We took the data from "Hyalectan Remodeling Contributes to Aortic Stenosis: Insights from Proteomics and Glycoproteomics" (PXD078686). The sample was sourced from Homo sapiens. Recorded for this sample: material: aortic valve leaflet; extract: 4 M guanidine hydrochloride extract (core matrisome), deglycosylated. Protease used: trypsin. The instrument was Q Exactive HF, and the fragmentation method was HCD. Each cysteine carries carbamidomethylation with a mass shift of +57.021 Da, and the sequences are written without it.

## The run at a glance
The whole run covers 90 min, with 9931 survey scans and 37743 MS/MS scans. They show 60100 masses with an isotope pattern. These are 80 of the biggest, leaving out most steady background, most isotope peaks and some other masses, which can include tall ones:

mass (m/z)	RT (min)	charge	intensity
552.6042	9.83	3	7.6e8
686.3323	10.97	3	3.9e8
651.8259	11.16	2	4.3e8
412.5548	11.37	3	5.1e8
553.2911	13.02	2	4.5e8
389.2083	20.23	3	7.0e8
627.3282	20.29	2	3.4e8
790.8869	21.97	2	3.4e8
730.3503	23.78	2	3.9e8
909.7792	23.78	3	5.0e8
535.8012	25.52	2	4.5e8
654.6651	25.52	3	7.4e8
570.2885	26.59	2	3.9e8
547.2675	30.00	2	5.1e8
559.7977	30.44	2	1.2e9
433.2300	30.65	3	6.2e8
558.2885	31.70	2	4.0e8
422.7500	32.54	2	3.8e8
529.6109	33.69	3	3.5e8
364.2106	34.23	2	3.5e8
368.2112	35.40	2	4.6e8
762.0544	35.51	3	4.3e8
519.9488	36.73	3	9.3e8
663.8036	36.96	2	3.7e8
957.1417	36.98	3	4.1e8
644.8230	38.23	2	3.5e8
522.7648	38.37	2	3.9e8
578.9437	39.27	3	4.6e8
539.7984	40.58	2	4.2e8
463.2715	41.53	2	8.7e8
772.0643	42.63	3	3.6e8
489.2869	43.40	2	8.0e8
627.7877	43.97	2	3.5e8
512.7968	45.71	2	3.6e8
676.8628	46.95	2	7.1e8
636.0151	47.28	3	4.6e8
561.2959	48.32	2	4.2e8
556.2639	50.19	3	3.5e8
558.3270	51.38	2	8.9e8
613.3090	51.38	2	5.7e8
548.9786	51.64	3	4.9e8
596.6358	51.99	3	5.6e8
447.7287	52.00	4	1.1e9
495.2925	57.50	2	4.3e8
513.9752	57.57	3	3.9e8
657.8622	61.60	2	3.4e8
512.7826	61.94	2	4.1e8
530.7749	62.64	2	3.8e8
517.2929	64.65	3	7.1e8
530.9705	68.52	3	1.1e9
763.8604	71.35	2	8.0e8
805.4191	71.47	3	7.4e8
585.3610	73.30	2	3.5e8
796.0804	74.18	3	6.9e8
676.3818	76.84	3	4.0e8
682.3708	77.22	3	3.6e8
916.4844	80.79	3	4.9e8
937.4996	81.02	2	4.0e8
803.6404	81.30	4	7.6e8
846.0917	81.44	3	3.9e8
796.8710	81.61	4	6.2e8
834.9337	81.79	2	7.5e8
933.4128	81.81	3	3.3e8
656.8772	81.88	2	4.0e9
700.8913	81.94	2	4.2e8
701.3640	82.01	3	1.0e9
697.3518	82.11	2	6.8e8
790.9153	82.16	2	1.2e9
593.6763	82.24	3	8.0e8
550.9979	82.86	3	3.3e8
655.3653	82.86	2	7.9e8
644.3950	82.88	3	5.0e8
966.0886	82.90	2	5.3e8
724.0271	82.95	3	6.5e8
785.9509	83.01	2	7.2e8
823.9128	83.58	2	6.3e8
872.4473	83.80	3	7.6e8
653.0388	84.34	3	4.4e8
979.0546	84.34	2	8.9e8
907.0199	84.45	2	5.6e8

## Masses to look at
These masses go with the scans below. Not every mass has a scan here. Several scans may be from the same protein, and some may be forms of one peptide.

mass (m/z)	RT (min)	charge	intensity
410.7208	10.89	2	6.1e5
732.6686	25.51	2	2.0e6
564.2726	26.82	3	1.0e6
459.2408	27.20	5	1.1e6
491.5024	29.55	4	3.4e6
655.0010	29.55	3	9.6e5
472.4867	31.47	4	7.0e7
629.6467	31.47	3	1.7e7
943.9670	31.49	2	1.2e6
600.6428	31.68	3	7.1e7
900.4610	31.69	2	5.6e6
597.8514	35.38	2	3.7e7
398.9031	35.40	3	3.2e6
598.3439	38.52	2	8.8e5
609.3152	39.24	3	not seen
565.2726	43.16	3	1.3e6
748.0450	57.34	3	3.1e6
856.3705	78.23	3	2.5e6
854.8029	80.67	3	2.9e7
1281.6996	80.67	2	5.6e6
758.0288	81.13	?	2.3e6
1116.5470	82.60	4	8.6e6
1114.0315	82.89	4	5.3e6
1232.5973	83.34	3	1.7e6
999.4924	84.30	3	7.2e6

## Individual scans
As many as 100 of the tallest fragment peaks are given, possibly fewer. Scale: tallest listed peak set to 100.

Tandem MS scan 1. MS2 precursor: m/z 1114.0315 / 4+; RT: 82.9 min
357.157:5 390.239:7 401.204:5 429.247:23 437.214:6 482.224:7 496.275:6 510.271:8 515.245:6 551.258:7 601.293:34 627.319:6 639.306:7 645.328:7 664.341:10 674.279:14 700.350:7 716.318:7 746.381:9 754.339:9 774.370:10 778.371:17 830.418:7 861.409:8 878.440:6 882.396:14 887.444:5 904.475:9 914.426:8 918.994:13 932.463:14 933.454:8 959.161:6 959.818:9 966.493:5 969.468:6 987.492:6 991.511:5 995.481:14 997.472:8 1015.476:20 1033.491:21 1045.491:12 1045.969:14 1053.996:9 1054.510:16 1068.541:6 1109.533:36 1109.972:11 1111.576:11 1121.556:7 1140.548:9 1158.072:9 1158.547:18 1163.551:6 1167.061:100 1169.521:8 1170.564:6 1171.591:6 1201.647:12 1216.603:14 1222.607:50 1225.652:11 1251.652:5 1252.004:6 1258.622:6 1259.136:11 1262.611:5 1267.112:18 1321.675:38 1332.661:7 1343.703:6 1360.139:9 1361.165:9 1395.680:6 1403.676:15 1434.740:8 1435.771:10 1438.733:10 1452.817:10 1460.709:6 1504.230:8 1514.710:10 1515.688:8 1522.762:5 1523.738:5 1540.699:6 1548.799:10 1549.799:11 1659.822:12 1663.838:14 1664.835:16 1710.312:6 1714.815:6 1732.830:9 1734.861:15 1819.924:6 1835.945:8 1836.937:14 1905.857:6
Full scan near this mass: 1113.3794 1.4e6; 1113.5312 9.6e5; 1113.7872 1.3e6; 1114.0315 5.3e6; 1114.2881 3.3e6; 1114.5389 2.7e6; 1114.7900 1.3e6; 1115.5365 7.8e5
Candidate sequences: {"LGELTMTDATPDSLSLSWTVPEGQFDHFLVQYRN[Deamidated]GDGQPK as its M+2 isotope": "90%"}
From: Tenascin-X (TNXB, P22105)
Fragment matches: 401.204 [internal GELT]; 429.247 [y4]; 496.275 [b5-H2O]; 601.293 [y6]; 627.319 [b6-H2O]; 645.328 [b6]; 674.279 [internal PEGQFD]; 716.318 [y7]; 746.381 [b7]; 778.371 [y20+++]; 830.418 [y14++]; 861.409 [b8]; 914.426 [b9-H2O]; 1015.476 [b10-H2O]; 1033.491 [b10]; 1045.491 [y18-NH3++]; 1053.996 [y18++]; 1109.533 [y19-H2O++]; 1158.547 [y20-NH3++]; 1163.551 [y10]; 1167.061 [y20++]; 1216.603 [y21++]; 1262.611 [y11]; 1267.112 [y22++]; 1360.139 [y23++]; 1403.676 [y24++]; 1514.710 [b15-H2O]; 1522.762 [y13]; 1659.822 [y14]; 1714.815 [b17-H2O]; 1732.830 [b17]

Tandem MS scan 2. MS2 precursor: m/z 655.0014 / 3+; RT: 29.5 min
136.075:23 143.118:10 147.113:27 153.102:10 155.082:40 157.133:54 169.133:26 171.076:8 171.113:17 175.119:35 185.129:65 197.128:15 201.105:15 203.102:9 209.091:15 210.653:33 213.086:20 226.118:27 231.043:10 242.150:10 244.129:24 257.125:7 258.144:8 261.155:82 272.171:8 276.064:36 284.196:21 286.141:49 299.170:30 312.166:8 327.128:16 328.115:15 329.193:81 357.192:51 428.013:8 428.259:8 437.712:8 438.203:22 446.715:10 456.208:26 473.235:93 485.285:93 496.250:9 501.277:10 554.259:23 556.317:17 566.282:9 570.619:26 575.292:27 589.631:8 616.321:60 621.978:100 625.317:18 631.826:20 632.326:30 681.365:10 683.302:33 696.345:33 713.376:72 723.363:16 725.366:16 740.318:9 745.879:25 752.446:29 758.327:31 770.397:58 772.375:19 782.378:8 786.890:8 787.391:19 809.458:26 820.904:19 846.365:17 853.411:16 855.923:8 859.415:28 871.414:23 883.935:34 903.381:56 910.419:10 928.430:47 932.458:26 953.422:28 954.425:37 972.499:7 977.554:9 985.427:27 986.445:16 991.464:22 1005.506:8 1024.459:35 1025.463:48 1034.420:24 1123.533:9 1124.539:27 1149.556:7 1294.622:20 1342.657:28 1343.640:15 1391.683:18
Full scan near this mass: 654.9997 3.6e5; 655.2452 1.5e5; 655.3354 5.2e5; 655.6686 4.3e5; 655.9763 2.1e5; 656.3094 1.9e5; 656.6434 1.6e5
Candidate sequences: {"VPGHEDRVTISGLEPDNK": "99%"}
From: Tenascin-X (TNXB, P22105)
Fragment matches: 147.113 [y1]; 169.133 [a2]; 197.128 [b2]; 244.129 [y2-NH3]; 258.144 [internal ISG]; 261.155 [y2]; 327.128 [internal PDN]; 456.208 [y4-NH3]; 473.235 [y4]; 496.250 [b9++]; 570.619 [y15+++]; 621.978 [y17+++]; 681.365 [b13++]; 713.376 [y13-H2O++]; 745.879 [b14++]; 772.375 [y7]; 786.890 [y14++]; 859.415 [y8]; 883.935 [y16++]; 932.458 [y17++]; 972.499 [y9]

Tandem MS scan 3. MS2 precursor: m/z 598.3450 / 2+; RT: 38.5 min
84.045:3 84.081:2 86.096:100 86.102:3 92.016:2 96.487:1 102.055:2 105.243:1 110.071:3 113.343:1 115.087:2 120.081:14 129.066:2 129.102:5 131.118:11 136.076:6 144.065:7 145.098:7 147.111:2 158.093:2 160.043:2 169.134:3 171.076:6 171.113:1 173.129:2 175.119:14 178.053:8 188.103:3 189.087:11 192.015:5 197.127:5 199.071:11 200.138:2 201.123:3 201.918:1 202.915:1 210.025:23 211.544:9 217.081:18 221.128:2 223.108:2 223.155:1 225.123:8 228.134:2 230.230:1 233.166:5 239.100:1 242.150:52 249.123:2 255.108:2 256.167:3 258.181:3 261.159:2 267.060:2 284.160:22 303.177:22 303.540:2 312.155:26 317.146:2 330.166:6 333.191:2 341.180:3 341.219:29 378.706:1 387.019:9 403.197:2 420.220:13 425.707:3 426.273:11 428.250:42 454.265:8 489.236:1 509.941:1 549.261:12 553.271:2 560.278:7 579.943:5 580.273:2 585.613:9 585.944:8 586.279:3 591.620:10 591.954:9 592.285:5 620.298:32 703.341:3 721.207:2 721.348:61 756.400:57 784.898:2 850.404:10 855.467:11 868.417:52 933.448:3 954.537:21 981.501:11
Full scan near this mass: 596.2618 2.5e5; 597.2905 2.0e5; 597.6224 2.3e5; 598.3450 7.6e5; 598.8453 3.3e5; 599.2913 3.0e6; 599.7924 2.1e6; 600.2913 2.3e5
Candidate sequences: {"LQVVPVAAN[Deamidated]QR": "95%"}
From: Tenascin-X (TNXB, P22105)
Fragment matches: 84.045 [imm. Q-NH3]; 86.096 [imm. L/I]; 158.093 [y1-NH3]; 175.119 [y1]; 225.123 [b2-NH3]; 242.150 [b2]; 303.177 [y2]; 341.219 [b3]; 378.706 [y7++]; 489.236 [y4]; 560.278 [y5]; 756.400 [y7]; 855.467 [y8]; 954.537 [y9]

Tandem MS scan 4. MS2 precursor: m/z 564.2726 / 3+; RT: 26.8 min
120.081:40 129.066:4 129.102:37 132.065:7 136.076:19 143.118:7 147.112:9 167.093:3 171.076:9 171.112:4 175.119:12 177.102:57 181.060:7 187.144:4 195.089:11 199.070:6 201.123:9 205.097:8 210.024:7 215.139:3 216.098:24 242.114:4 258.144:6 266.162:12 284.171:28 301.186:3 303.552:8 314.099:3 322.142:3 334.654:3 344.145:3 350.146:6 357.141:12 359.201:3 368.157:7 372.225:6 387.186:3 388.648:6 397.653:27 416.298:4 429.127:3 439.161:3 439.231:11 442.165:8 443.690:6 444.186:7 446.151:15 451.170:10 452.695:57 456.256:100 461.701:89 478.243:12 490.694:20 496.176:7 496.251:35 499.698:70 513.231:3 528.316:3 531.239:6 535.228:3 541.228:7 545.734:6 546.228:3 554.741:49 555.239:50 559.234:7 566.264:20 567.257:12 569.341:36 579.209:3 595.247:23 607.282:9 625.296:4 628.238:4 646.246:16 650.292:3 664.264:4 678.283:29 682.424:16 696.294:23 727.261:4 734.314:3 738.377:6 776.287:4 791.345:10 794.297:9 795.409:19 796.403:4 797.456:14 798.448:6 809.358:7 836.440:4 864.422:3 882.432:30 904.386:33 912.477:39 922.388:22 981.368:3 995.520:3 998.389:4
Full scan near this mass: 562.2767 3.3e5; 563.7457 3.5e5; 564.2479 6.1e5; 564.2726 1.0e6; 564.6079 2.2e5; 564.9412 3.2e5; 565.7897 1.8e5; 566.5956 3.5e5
Candidate sequences: {"GHEDGVTISGLEPDHK": "99%"}
From: Tenascin-X (TNXB, P22105)
Fragment matches: 129.102 [y1-H2O]; 147.112 [y1]; 167.093 [a2]; 195.089 [b2]; 266.162 [y2-H2O]; 284.171 [y2]; 439.161 [b4]; 478.243 [y4-H2O]; 496.176 [b5]; 496.251 [y4]; 595.247 [b6]; 607.282 [y5-H2O]; 625.296 [y5]; 678.283 [b7-H2O]; 696.294 [b7]; 738.377 [y6]; 795.409 [y7]; 864.422 [y8-H2O]; 882.432 [y8]; 995.520 [y9]

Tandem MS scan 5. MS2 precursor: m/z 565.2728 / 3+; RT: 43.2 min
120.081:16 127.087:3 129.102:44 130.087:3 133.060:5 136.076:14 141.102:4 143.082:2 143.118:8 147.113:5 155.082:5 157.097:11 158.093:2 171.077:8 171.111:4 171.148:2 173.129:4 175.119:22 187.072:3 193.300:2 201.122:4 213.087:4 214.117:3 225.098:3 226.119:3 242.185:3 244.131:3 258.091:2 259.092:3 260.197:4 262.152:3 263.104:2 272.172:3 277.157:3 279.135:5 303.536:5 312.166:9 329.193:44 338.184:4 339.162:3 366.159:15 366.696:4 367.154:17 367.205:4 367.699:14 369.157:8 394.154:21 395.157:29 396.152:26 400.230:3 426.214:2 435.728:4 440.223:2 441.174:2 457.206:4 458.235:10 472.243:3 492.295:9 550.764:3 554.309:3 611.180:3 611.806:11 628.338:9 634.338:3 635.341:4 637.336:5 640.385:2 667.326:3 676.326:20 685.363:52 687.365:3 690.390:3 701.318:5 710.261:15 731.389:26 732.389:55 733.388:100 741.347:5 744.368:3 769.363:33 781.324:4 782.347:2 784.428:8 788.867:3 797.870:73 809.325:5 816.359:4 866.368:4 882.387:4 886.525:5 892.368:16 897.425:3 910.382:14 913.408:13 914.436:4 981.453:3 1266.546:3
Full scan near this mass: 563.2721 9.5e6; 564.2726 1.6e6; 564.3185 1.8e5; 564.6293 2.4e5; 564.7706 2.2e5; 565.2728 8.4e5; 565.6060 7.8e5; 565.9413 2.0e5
Candidate sequences: {"VGGEESEVTVGGLEPGR + a sodium ion in place of a proton (+21.982 Da) (site open)": "90%"}
From: Tenascin-X (TNXB, P22105)
Fragment matches: 127.087 [internal PG-CO]; 129.102 [a2]; 143.118 [internal GL-CO]; 155.082 [internal PG]; 157.097 [b2]; 158.093 [y1-NH3]; 171.111 [internal GL]; 173.129 [internal VT-CO]; 175.119 [y1]; 187.072 [internal GE]; 201.122 [internal VT]; 214.117 [b3]; 259.092 [internal EE]; 277.157 [y5-H2O++]; 312.166 [y3-NH3]; 329.193 [y3]; 440.223 [y4-H2O]; 458.235 [y4]; 611.806 [y12++]; 628.338 [y6]; 667.326 [y13-H2O++]; 676.326 [y13++]; 685.363 [y7]; 710.261 [b7]; 769.363 [y15++]; 784.428 [y8]; 788.867 [y16-H2O++]; 797.870 [y16++]; 809.325 [b8]; 882.387 [a9]; 892.368 [b9-H2O]; 910.382 [b9]

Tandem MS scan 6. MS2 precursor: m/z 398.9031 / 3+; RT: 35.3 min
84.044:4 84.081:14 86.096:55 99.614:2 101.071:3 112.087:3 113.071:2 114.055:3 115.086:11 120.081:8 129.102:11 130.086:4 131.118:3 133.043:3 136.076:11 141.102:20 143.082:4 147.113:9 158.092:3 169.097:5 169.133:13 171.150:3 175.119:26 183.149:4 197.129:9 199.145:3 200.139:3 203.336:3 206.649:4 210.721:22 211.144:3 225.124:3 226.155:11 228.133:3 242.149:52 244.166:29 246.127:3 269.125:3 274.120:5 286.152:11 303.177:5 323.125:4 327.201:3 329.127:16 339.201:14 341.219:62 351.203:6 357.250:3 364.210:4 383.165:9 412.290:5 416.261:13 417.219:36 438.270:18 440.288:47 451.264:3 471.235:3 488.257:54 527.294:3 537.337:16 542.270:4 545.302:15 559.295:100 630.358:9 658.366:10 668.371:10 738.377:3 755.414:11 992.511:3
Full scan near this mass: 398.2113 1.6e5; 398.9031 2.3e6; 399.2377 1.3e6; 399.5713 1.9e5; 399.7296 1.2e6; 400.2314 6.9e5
Compared with scan 3, this peptide measures about 0.99 Da lighter. The peaks in common include that scan's b2, b3, y1 and y2. Shifted by that mass: scan 3's y4 to 488.257, y5 to 559.295, y7 to 755.414.
Candidate sequences: {"LQVVPVAANQR": "99%"}
From: Tenascin-X (TNXB, P22105)
Fragment matches: 84.044 [imm. Q-NH3]; 86.096 [imm. L/I]; 101.071 [imm. Q]; 112.087 [imm. R-NH3]; 115.086 [internal AA-CO]; 143.082 [internal AA]; 158.092 [y1-NH3]; 169.133 [internal VP-CO]; 171.150 [internal VV-CO]; 175.119 [y1]; 197.129 [internal VP]; 199.145 [internal VV]; 200.139 [internal QV-CO]; 225.124 [b2-NH3]; 228.133 [internal QV]; 242.149 [b2]; 286.152 [y2-NH3]; 303.177 [y2]; 327.201 [internal QVV]; 339.201 [internal PVAA]; 341.219 [b3]; 412.290 [a4]; 417.219 [y3]; 440.288 [b4]; 471.235 [y4-NH3]; 488.257 [y4]; 537.337 [b5]; 542.270 [y5-NH3]; 559.295 [y5]; 658.366 [y6]; 755.414 [y7]

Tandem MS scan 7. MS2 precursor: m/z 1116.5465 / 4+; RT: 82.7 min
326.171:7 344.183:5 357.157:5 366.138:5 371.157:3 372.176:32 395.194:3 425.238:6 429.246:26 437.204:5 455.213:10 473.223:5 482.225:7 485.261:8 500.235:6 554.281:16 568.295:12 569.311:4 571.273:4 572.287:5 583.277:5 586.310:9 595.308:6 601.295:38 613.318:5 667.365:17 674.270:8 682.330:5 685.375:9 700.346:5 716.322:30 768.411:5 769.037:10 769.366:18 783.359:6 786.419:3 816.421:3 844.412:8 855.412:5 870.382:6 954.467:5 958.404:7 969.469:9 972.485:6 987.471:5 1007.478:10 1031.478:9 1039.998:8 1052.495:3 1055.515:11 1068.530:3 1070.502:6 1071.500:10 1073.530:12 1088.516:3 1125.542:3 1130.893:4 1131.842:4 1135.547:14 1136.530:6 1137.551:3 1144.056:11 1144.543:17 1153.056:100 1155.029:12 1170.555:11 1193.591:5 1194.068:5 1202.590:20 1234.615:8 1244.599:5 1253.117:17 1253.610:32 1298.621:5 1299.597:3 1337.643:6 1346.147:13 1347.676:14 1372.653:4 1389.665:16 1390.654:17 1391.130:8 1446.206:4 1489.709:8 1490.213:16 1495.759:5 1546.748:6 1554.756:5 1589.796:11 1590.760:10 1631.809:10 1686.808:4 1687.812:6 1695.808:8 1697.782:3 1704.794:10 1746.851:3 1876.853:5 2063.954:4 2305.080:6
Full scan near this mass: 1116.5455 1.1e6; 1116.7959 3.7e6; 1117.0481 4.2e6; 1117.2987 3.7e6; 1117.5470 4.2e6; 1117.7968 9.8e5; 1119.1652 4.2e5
Candidate sequences: {"LEELTVTDATPDSLSLSWTVPEGQFDHFLVQYKN[Deamidated]GDGQPK": "99%"}
From: Tenascin-X (TNXB, P22105)
Fragment matches: 326.171 [internal VPE]; 344.183 [a3]; 372.176 [b3]; 429.246 [y4]; 473.223 [internal EELT]; 485.261 [b4]; 500.235 [internal PDSLS]; 568.295 [b5-H2O]; 583.277 [y6-H2O]; 586.310 [b5]; 601.295 [y6]; 613.318 [internal PDSLSL]; 667.365 [b6-H2O]; 685.375 [b6]; 716.322 [y7]; 768.411 [b7-H2O]; 769.037 [y20+++]; 769.366 [y20+++ M+1]; 786.419 [b7]; 816.421 [y14++]; 844.412 [y8]; 954.467 [b9-H2O]; 972.485 [b9]; 1007.478 [y9]; 1031.478 [y18-NH3++]; 1039.998 [y18++]; 1055.515 [b10-H2O]; 1073.530 [b10]; 1130.893 [y30+++]; 1135.547 [y10]; 1144.056 [y20-H2O++]; 1144.543 [y20-NH3++]; 1153.056 [y20++]; 1193.591 [y21-H2O++]; 1194.068 [y21-NH3++]; 1202.590 [y21++]; 1234.615 [y11]; 1244.599 [y22-NH3++]; 1253.117 [y22++]; 1253.610 [y22++ M+1]; 1337.643 [y23-NH3++]; 1346.147 [y23++]; 1347.676 [y12]; 1372.653 [b13]; 1389.665 [y24++]; 1446.206 [y25++]; 1489.709 [y26++]; 1490.213 [y26++ M+1]; 1554.756 [b15-H2O]; 1589.796 [y28++]; 1631.809 [y14]; 1686.808 [y30-H2O++]; 1695.808 [y30++]; 1746.851 [y15]; 1876.853 [y16-NH3]; 2305.080 [y20]

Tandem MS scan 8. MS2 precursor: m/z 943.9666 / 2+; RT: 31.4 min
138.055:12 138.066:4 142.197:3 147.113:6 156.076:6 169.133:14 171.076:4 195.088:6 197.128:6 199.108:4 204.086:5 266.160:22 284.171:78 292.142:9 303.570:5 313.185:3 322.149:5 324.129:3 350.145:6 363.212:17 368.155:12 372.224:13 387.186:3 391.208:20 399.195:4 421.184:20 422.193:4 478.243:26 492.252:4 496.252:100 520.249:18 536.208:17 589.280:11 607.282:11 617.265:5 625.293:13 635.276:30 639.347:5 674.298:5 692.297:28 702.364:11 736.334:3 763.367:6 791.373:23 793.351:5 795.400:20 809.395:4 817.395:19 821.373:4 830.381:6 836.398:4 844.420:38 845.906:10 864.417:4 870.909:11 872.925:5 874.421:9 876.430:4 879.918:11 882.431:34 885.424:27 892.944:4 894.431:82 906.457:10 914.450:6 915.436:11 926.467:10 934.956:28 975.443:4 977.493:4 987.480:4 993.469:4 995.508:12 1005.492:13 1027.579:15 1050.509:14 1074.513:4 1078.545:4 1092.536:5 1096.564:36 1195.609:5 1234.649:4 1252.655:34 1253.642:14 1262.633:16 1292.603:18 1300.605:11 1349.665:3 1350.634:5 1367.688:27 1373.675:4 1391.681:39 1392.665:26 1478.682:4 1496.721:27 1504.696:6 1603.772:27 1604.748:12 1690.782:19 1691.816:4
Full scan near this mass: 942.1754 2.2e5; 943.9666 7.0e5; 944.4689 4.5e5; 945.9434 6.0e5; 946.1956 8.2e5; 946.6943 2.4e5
Against scan 4, this peptide measures about 196.12 Da heavier. Recurring here: that scan's y1, y2, y4, y5, y7, y8 and y9. Moved by the same mass: that scan's b2 to 391.208 (b4 here), b4 to 635.276 (b6 here), b5 to 692.297 (b7 here), b6 to 791.373 (b8 here).
Candidate sequences: {"VPGHEDGVTISGLEPDHK": "99%"}
From: Tenascin-X (TNXB, P22105)
Fragment matches: 147.113 [y1]; 169.133 [a2]; 195.088 [internal GH]; 197.128 [b2]; 266.160 [y2-H2O]; 284.171 [y2]; 292.142 [internal PGH]; 324.129 [internal GHE]; 350.145 [internal PDH]; 363.212 [a4]; 387.186 [internal SGLE]; 391.208 [b4]; 399.195 [y3]; 421.184 [internal PGHE]; 478.243 [y4-H2O]; 492.252 [a5]; 496.252 [y4]; 520.249 [b5]; 536.208 [internal PGHED]; 607.282 [y5-H2O]; 617.265 [b6-H2O]; 625.293 [y5]; 635.276 [b6]; 674.298 [b7-H2O]; 692.297 [b7]; 791.373 [b8]; 795.400 [y7]; 817.395 [y15++]; 845.906 [y16++]; 864.417 [y8-H2O]; 870.909 [b17++]; 882.431 [y8]; 885.424 [y17-H2O++]; 894.431 [y17++]; 934.956 [p-H2O++]; 977.493 [y9-H2O]; 987.480 [b10-H2O]; 995.508 [y9]; 1005.492 [b10]; 1074.513 [b11-H2O]; 1078.545 [y10-H2O]; 1092.536 [b11]; 1096.564 [y10]; 1234.649 [y12-H2O]; 1252.655 [y12]; 1262.633 [b13]; 1349.665 [y13-H2O]; 1350.634 [y13-NH3]; 1367.688 [y13]; 1373.675 [b14-H2O]; 1391.681 [b14]; 1496.721 [y14]; 1603.772 [b16]; 1690.782 [y16]

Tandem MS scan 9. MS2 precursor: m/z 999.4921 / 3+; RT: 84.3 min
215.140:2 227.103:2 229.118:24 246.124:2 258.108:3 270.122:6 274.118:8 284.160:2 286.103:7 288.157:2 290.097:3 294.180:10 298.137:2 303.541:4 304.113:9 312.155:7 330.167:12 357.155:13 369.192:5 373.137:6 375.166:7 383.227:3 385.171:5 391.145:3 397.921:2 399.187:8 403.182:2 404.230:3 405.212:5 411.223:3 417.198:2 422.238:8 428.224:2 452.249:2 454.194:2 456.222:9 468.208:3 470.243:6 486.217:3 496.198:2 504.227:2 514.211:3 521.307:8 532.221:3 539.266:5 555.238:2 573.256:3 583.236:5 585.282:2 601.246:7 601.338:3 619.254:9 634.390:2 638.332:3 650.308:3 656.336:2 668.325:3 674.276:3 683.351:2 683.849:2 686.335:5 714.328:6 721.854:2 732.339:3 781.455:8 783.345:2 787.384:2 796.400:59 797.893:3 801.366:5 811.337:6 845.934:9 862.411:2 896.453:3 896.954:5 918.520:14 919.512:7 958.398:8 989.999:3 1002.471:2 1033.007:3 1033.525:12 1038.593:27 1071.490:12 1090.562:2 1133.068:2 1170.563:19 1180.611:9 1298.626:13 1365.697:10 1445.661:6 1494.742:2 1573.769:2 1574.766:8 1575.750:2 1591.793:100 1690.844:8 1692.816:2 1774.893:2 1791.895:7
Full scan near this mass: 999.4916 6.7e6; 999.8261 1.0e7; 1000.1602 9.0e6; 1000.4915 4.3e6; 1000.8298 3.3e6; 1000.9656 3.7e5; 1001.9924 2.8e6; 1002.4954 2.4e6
Candidate sequences: {"DITSDSLSLSWTVPEGQFDHFLVQFK": "99%"}
From: Tenascin-X (TNXB, P22105)
Fragment matches: 215.140 [internal IT]; 227.103 [internal PE]; 229.118 [b2]; 246.124 [internal SW-CO]; 274.118 [internal SW]; 286.103 [internal TSD-H2O]; 288.157 [internal SLS]; 290.097 [internal SDS]; 294.180 [y2]; 304.113 [internal TSD]; 312.155 [b3-H2O]; 330.167 [b3]; 357.155 [internal SWT-H2O]; 375.166 [internal SWT]; 391.145 [internal TSDS]; 399.187 [b4-H2O]; 403.182 [internal SDSL]; 404.230 [y3-H2O]; 405.212 [y3-NH3]; 417.198 [b4]; 422.238 [y3]; 504.227 [a5]; 514.211 [b5-H2O]; 521.307 [y4]; 532.221 [b5]; 601.246 [b6-H2O]; 619.254 [b6]; 634.390 [y5]; 674.276 [internal PEGQFD]; 683.351 [y11++]; 683.849 [y11++ M+1]; 714.328 [b7-H2O]; 732.339 [b7]; 781.455 [y6]; 787.384 [y13-H2O++]; 796.400 [y13++]; 801.366 [b8-H2O]; 845.934 [y14++]; 896.453 [y15++]; 896.954 [y15++ M+1]; 918.520 [y7]; 1033.007 [y17++]; 1133.068 [y19++]; 1180.611 [y9]; 1365.697 [y11]; 1494.742 [y12]; 1573.769 [y13-H2O]; 1574.766 [y13-NH3]; 1591.793 [y13]; 1690.844 [y14]; 1774.893 [y15-NH3]; 1791.895 [y15]

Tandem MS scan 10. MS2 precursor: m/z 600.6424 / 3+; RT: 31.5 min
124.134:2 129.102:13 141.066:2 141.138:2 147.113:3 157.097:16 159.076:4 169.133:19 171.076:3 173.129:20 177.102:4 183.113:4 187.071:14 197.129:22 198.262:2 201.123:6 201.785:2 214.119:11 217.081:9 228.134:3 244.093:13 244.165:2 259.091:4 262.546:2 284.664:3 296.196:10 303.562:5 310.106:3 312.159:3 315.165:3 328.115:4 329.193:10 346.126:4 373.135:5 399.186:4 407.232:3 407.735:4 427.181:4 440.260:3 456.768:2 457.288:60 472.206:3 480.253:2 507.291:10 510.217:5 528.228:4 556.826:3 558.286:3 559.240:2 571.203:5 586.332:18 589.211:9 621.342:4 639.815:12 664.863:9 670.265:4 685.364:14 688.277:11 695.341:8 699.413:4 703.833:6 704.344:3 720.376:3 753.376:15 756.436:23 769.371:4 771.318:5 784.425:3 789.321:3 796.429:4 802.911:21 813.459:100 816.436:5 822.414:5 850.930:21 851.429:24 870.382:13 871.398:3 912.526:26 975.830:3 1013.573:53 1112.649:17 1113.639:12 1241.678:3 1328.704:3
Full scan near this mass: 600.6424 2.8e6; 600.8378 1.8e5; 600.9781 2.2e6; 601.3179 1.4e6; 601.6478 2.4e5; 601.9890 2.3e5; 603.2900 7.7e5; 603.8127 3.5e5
Against scan 5, the neutral mass is about 106.11 Da heavier. Recurring here: that scan's b2 and b3. Shifted by that mass, divided by the ion's charge: that scan's y12++ to 664.863 (y13++ here), y15++ to 822.414 (y16++ here), y16++ to 850.930 (y17++ here).
Candidate sequences: {"VGGEESEVTVGGLEPGRK": "99%"}
From: Tenascin-X (TNXB, P22105)
Fragment matches: 129.102 [a2]; 147.113 [y1]; 157.097 [b2]; 159.076 [internal GE-CO]; 173.129 [internal VT-CO]; 183.113 [internal VT-H2O]; 187.071 [internal GE]; 201.123 [internal VT]; 214.119 [b3]; 217.081 [internal ES]; 228.134 [internal GGL]; 244.093 [internal GGE]; 259.091 [internal EE]; 284.664 [y5-H2O++]; 315.165 [internal TVGG]; 328.115 [internal EES-H2O]; 346.126 [internal EES]; 373.135 [internal GGEE]; 407.232 [y8++]; 440.260 [y4-NH3]; 456.768 [y9++]; 457.288 [y4]; 472.206 [b5]; 507.291 [y10++]; 556.826 [y11++]; 559.240 [b6]; 586.332 [y5]; 621.342 [y12++]; 664.863 [y13++]; 670.265 [b7-H2O]; 688.277 [b7]; 699.413 [y6]; 720.376 [y14-H2O++]; 756.436 [y7]; 796.429 [y8-NH3]; 813.459 [y8]; 822.414 [y16++]; 850.930 [y17++]; 851.429 [y17++ M+1]; 870.382 [b9-H2O]; 912.526 [y9]; 1013.573 [y10]; 1112.649 [y11]; 1241.678 [y12]; 1328.704 [y13]

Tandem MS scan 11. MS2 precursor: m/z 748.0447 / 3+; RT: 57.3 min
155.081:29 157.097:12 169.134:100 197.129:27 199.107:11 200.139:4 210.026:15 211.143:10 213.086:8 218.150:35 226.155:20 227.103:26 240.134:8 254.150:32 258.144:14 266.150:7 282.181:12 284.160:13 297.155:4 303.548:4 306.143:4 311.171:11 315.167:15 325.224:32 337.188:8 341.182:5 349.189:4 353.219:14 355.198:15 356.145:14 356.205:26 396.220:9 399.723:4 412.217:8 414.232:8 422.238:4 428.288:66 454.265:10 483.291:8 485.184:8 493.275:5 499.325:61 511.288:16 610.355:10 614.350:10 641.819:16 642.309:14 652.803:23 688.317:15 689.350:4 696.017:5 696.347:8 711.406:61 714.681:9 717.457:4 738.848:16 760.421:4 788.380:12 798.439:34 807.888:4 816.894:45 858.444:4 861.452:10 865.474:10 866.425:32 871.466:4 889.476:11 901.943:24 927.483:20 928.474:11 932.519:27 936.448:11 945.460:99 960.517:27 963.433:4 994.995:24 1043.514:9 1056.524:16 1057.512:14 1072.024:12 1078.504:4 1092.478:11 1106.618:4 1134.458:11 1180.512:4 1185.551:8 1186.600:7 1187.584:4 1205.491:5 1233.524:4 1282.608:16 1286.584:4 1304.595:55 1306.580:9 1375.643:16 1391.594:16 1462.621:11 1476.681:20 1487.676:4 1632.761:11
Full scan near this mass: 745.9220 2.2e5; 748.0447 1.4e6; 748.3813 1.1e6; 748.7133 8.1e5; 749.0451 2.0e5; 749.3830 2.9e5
Candidate sequences: unassigned

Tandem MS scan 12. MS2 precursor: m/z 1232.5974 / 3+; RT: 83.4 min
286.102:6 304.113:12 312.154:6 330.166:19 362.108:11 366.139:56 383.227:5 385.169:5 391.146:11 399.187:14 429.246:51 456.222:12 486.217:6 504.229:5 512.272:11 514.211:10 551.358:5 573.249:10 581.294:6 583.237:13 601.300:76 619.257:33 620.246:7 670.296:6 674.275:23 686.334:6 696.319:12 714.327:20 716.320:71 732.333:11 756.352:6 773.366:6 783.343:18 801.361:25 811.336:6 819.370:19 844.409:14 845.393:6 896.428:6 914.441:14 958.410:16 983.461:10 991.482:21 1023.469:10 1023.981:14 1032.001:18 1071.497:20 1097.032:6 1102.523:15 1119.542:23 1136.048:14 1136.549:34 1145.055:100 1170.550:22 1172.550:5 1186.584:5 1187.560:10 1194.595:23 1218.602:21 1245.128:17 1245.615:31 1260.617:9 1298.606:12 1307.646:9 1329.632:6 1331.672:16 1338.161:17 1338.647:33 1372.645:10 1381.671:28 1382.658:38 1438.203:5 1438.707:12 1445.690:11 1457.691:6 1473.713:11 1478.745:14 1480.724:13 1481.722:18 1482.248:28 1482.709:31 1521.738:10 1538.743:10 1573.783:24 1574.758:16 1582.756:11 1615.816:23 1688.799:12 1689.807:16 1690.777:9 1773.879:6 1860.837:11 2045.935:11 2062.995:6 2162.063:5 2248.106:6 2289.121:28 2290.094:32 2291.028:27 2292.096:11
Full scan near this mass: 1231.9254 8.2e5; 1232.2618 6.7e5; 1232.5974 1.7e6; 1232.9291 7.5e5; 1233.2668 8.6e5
Candidate sequences: {"DITSDSLSLSWTVPEGQFDHFLVQFKN[Deamidated]GDGQPK as its M+2 isotope": "90%"}
From: Tenascin-X (TNXB, P22105)
Fragment matches: 286.102 [internal TSD-H2O]; 304.113 [internal TSD]; 312.154 [b3-H2O]; 330.166 [b3]; 391.146 [internal TSDS]; 399.187 [b4-H2O]; 429.246 [y4]; 514.211 [b5-H2O]; 601.300 [y6]; 619.257 [b6]; 674.275 [internal PEGQFD]; 714.327 [b7-H2O]; 716.320 [y7]; 732.333 [b7]; 801.361 [b8-H2O]; 819.370 [b8]; 844.409 [y8]; 914.441 [b9-H2O]; 991.482 [y9]; 1032.001 [y18++]; 1102.523 [y10-NH3]; 1119.542 [y10]; 1136.048 [y20-H2O++]; 1136.549 [y20-NH3++]; 1145.055 [y20++]; 1187.560 [b11-H2O]; 1194.595 [y21++]; 1218.602 [y11]; 1245.128 [y22++]; 1329.632 [y23-NH3++]; 1331.672 [y12]; 1338.161 [y23++]; 1372.645 [y24-H2O++]; 1381.671 [y24++]; 1438.203 [y25++]; 1438.707 [y25++ M+1]; 1478.745 [y13]; 1480.724 [b26-H2O++]; 1481.722 [y26++]; 1538.743 [b27-NH3++]; 1615.816 [y14]; 1688.799 [b16]; 1689.807 [b16 M+1]; 2045.935 [y18-NH3]; 2062.995 [y18]; 2289.121 [y20]

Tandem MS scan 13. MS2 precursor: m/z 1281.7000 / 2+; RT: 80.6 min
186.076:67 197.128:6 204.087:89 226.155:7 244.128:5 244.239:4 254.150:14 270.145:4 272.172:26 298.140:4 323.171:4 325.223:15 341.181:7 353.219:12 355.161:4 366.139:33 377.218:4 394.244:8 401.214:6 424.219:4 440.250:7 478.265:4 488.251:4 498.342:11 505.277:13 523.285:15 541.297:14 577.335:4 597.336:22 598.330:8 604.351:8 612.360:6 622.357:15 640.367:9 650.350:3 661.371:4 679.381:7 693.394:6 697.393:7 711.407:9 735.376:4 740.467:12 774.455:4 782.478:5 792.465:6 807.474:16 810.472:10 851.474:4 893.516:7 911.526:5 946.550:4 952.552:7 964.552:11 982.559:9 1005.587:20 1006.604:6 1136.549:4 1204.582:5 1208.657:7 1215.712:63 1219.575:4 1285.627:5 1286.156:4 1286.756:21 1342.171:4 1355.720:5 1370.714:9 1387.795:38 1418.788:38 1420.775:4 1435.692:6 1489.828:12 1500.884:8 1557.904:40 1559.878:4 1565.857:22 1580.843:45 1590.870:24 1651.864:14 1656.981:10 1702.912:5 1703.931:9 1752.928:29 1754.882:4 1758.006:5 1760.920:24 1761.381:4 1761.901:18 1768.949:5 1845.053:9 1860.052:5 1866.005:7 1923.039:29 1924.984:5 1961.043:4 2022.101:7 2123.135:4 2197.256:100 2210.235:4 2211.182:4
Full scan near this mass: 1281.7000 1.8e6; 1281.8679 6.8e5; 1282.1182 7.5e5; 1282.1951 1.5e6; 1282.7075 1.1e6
Candidate sequences: {"VGPVSTVGITAPLPTPLPVEPR + O-linked sugar of composition HexNAc1Hex1 (+365.132 Da) (site open)": "90%"}
From: Tenascin-X (TNXB, P22105)
Fragment matches: 186.076 [ox HexNAc-H2O]; 197.128 [internal PV]; 204.087 [ox HexNAc]; 226.155 [a3]; 254.150 [b3]; 270.145 [internal TAP]; 272.172 [y2]; 325.223 [a4]; 341.181 [internal GPVS]; 353.219 [b4]; 366.139 [ox HexHexNAc]; 401.214 [y3]; 440.250 [b5]; 523.285 [b6-H2O]; 541.297 [b6]; 597.336 [y5]; 622.357 [b7-H2O]; 640.367 [b7]; 679.381 [b8-H2O]; 693.394 [y6-NH3]; 697.393 [b8]; 782.478 [a9]; 792.465 [b9-H2O]; 807.474 [y7]; 810.472 [b9]; 893.516 [b10-H2O]; 911.526 [b10]; 964.552 [b11-H2O]; 982.559 [b11]; 1215.712 [y11]; 1286.756 [y12]; 1387.795 [y13]; 1500.884 [y14]; 1557.904 [y15]; 1656.981 [y16]; 1758.006 [y17]; 1845.053 [y18]; 2197.256 [Y0]

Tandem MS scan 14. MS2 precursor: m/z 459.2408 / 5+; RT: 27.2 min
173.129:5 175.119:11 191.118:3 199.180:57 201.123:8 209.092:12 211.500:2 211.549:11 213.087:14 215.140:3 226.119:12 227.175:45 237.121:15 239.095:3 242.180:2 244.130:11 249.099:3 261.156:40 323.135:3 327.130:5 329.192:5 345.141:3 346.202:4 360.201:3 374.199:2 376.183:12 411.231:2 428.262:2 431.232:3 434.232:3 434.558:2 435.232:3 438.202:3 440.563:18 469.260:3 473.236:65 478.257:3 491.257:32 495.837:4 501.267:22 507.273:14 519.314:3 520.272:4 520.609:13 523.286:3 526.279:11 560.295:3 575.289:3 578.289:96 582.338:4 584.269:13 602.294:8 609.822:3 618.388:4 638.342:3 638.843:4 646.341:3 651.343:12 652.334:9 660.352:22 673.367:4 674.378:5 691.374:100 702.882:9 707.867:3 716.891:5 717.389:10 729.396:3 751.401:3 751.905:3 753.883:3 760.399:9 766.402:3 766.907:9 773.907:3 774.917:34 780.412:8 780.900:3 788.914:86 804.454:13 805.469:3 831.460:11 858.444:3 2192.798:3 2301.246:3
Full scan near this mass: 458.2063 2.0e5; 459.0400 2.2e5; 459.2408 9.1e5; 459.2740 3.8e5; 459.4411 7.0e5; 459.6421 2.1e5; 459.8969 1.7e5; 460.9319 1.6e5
Candidate sequences: {"ATRVPGHEDRVTISGLEPDNK as its M+1 isotope": "99%"}
From: Tenascin-X (TNXB, P22105)
Fragment matches: 173.129 [internal VT-CO]; 201.123 [internal VT]; 213.087 [internal PD]; 215.140 [internal TI]; 237.121 [y4++]; 244.130 [y2-NH3]; 261.156 [y2]; 327.130 [internal PDN]; 329.192 [b3]; 360.201 [b7++]; 376.183 [y3]; 411.231 [b4-NH3]; 428.262 [b4]; 440.563 [b12+++]; 473.236 [y4]; 478.257 [b13+++]; 507.273 [b14+++]; 526.279 [b15+++]; 560.295 [b10++]; 582.338 [b6]; 584.269 [y5-H2O]; 609.822 [b11++]; 651.343 [b12-H2O++]; 660.352 [b12++]; 716.891 [b13++]; 717.389 [b13++ M+1]; 751.401 [b14-H2O++]; 751.905 [b14-H2O++ M+1]; 760.399 [b14++]; 780.412 [b15-NH3++]; 788.914 [b15++]

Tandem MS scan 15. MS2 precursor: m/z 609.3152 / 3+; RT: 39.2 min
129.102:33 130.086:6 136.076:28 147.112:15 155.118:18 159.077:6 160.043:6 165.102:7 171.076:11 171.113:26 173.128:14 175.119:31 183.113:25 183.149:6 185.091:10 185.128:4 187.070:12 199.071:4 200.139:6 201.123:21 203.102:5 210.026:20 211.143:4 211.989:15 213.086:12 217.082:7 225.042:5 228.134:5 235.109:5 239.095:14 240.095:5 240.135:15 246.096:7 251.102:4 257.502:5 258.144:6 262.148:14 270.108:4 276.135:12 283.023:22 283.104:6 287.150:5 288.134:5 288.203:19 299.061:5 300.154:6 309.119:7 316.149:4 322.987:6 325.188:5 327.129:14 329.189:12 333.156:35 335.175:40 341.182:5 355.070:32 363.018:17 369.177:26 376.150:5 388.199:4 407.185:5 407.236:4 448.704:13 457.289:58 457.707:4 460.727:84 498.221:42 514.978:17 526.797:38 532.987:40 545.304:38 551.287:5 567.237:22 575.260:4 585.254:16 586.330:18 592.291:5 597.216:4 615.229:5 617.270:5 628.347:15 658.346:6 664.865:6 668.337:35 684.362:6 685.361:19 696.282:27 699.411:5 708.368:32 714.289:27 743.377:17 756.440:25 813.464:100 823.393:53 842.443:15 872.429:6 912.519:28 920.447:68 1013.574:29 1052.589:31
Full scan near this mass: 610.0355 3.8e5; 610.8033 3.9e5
Relative to scan 10, the neutral mass is about 26.02 Da heavier. Shared peaks include scan 10's y5, y6, y7, y8, y8++, y9, y10 and y13++. Moved by the same mass: scan 10's b2 to 183.113, b3 to 240.135, b5 to 498.221, b6 to 585.254, b7 to 714.289.
Candidate sequences: {"[Delta:H(2)C(2)]-VGGEESEVTVGGLEPGRK": "90%"}
From: Tenascin-X (TNXB, P22105)
Fragment matches: 129.102 [y1-H2O]; 130.086 [y1-NH3]; 147.112 [y1]; 155.118 [a2]; 165.102 [b2-H2O]; 183.113 [b2]; 228.134 [internal GGL]; 240.135 [b3]; 258.144 [internal TVG]; 300.154 [internal GLE]; 316.149 [internal SEV]; 341.182 [a4]; 369.177 [b4]; 407.236 [y8++]; 457.289 [y4]; 498.221 [b5]; 567.237 [b6-H2O]; 585.254 [b6]; 586.330 [y5]; 664.865 [y13++]; 696.282 [b7-H2O]; 699.411 [y6]; 714.289 [b7]; 756.440 [y7]; 813.464 [y8]; 912.519 [y9]; 1013.574 [y10]

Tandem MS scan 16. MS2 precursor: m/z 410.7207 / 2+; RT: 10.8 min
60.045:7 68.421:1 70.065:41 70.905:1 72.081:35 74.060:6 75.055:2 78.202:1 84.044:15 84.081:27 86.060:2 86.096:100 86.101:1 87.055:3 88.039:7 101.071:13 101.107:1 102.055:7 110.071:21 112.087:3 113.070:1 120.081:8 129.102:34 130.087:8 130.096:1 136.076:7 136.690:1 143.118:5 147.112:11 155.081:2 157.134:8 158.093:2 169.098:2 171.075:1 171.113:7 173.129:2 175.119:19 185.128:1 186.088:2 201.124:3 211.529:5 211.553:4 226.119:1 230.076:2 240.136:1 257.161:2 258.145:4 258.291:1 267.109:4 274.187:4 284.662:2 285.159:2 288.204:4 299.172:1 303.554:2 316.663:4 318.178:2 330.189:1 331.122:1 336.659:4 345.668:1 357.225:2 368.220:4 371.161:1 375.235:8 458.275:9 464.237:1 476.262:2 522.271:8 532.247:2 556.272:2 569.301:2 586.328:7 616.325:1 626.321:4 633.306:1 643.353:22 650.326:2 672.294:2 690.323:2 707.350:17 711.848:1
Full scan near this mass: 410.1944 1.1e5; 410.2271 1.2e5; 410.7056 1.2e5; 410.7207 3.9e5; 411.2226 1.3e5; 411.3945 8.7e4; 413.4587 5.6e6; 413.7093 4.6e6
Candidate sequences: {"LGQM[Oxidation]TVR": "99%"}
From: Tenascin-X (TNXB, P22105)
Fragment matches: 72.081 [imm. V]; 74.060 [imm. T]; 84.044 [imm. Q-NH3]; 86.096 [imm. L/I]; 101.071 [imm. Q]; 112.087 [imm. R-NH3]; 143.118 [a2]; 158.093 [y1-NH3]; 171.113 [b2]; 175.119 [y1]; 257.161 [y2-NH3]; 274.187 [y2]; 299.172 [b3]; 316.663 [y5-H2O++]; 345.668 [y6-NH3++]; 357.225 [y3-H2O]; 375.235 [y3]; 458.275 [y4-CH4SO]; 522.271 [y4]; 586.328 [y5-CH4SO]; 633.306 [y5-NH3]; 643.353 [y6-CH4SO]; 650.326 [y5]; 690.323 [y6-NH3]; 707.350 [y6]

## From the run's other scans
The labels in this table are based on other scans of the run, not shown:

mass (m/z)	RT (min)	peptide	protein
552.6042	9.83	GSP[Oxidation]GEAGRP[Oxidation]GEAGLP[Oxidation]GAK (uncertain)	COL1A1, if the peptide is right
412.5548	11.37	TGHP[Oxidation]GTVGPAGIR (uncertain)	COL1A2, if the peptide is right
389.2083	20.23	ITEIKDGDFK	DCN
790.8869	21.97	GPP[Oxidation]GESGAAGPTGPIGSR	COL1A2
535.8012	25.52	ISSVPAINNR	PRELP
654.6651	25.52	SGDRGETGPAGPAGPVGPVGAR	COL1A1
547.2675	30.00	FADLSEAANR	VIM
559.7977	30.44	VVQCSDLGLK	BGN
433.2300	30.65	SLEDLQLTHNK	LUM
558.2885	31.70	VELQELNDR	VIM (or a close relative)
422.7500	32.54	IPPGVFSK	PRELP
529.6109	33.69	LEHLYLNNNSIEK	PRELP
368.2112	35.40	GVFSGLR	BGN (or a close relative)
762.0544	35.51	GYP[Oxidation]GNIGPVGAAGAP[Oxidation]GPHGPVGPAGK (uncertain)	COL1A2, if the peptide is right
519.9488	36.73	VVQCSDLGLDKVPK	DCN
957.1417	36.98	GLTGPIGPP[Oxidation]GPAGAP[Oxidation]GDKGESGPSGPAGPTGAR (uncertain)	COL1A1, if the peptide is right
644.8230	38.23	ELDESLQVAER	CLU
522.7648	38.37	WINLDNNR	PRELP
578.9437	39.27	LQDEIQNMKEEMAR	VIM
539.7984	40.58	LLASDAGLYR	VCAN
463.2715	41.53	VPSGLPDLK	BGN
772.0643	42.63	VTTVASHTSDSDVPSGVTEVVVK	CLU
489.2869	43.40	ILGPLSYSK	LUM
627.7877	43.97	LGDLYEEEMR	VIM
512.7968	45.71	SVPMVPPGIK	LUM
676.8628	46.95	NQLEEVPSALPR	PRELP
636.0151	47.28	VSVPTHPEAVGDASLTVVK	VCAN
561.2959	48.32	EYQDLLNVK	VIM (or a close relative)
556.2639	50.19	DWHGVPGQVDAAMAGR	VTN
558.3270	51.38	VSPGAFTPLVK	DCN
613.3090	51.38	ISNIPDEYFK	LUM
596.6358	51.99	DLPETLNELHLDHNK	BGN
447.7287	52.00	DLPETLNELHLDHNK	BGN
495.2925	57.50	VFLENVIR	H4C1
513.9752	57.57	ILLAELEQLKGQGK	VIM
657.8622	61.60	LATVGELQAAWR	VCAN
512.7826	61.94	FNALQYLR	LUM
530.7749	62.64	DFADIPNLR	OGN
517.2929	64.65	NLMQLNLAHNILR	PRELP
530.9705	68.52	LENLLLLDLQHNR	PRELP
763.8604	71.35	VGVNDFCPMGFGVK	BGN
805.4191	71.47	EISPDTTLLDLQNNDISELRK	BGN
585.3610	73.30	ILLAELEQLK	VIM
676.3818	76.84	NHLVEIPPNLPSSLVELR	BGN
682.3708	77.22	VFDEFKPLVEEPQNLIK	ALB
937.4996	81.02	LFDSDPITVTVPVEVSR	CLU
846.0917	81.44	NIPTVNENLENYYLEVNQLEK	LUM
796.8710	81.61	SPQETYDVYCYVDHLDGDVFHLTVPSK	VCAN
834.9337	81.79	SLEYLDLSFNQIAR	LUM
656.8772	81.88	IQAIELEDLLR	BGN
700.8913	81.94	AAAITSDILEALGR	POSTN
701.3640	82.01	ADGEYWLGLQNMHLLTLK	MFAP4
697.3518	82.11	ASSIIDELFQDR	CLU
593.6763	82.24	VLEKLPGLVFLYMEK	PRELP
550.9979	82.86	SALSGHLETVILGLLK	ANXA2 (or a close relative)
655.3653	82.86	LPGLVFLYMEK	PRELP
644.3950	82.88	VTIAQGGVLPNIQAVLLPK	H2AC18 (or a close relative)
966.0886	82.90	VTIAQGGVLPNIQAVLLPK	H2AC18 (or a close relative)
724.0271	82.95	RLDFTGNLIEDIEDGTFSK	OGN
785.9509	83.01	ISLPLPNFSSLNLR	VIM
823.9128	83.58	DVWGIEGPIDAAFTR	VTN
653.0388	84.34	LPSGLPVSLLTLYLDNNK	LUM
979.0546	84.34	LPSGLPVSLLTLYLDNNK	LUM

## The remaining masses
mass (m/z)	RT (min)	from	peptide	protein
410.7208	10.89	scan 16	LGQM[Oxidation]TVR	TNXB
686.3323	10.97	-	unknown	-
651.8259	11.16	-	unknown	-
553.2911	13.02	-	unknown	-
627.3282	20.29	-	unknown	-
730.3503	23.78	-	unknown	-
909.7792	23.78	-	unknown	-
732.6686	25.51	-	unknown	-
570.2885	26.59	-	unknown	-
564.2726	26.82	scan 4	GHEDGVTISGLEPDHK	TNXB
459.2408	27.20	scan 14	ATRVPGHEDRVTISGLEPDNK as its M+1 isotope	TNXB
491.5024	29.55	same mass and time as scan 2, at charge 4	VPGHEDRVTISGLEPDNK	TNXB
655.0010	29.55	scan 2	VPGHEDRVTISGLEPDNK	TNXB
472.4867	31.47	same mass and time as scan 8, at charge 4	VPGHEDGVTISGLEPDHK	TNXB
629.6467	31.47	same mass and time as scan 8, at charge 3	VPGHEDGVTISGLEPDHK	TNXB
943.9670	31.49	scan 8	VPGHEDGVTISGLEPDHK	TNXB
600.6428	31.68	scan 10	VGGEESEVTVGGLEPGRK	TNXB
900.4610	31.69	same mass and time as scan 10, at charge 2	VGGEESEVTVGGLEPGRK	TNXB
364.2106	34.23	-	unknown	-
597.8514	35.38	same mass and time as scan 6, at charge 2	LQVVPVAANQR	TNXB
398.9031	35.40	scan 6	LQVVPVAANQR	TNXB
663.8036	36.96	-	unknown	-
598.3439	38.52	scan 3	LQVVPVAAN[Deamidated]QR	TNXB
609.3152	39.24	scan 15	[Delta:H(2)C(2)]-VGGEESEVTVGGLEPGRK	TNXB
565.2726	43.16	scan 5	VGGEESEVTVGGLEPGR plus a sodium ion in place of a proton (+21.982 Da), site not determined	TNXB
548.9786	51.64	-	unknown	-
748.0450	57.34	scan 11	unknown	-
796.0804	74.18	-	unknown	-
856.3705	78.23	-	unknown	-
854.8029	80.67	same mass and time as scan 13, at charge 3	VGPVSTVGITAPLPTPLPVEPR, carrying O-linked sugar of composition HexNAc1Hex1 (+365.132 Da) at an undetermined site	TNXB
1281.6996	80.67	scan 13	VGPVSTVGITAPLPTPLPVEPR with O-linked sugar of composition HexNAc1Hex1 (+365.132 Da); the site is not settled	TNXB
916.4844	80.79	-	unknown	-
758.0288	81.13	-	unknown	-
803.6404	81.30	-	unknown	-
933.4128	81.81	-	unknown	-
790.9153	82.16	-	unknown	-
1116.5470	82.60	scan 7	LEELTVTDATPDSLSLSWTVPEGQFDHFLVQYKN[Deamidated]GDGQPK	TNXB
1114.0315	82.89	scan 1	LGELTMTDATPDSLSLSWTVPEGQFDHFLVQYRN[Deamidated]GDGQPK as its M+2 isotope	TNXB
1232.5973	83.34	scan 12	DITSDSLSLSWTVPEGQFDHFLVQFKN[Deamidated]GDGQPK as its M+2 isotope	TNXB
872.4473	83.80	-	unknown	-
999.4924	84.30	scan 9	DITSDSLSLSWTVPEGQFDHFLVQFK	TNXB
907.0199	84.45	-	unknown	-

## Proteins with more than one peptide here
- Scans 1, 2, 3, 4, 5, 6, 7, 8, 9, 10, 12, 13, 14, 15 and 16: 13 peptides of Tenascin-X (TNXB, P22105). These scans cover residues 2141-2158, 2197-2236, 2240-2257, 2306-2366, 2631-2670, 3243-3264 and 3396-3406 of its 4244 residues.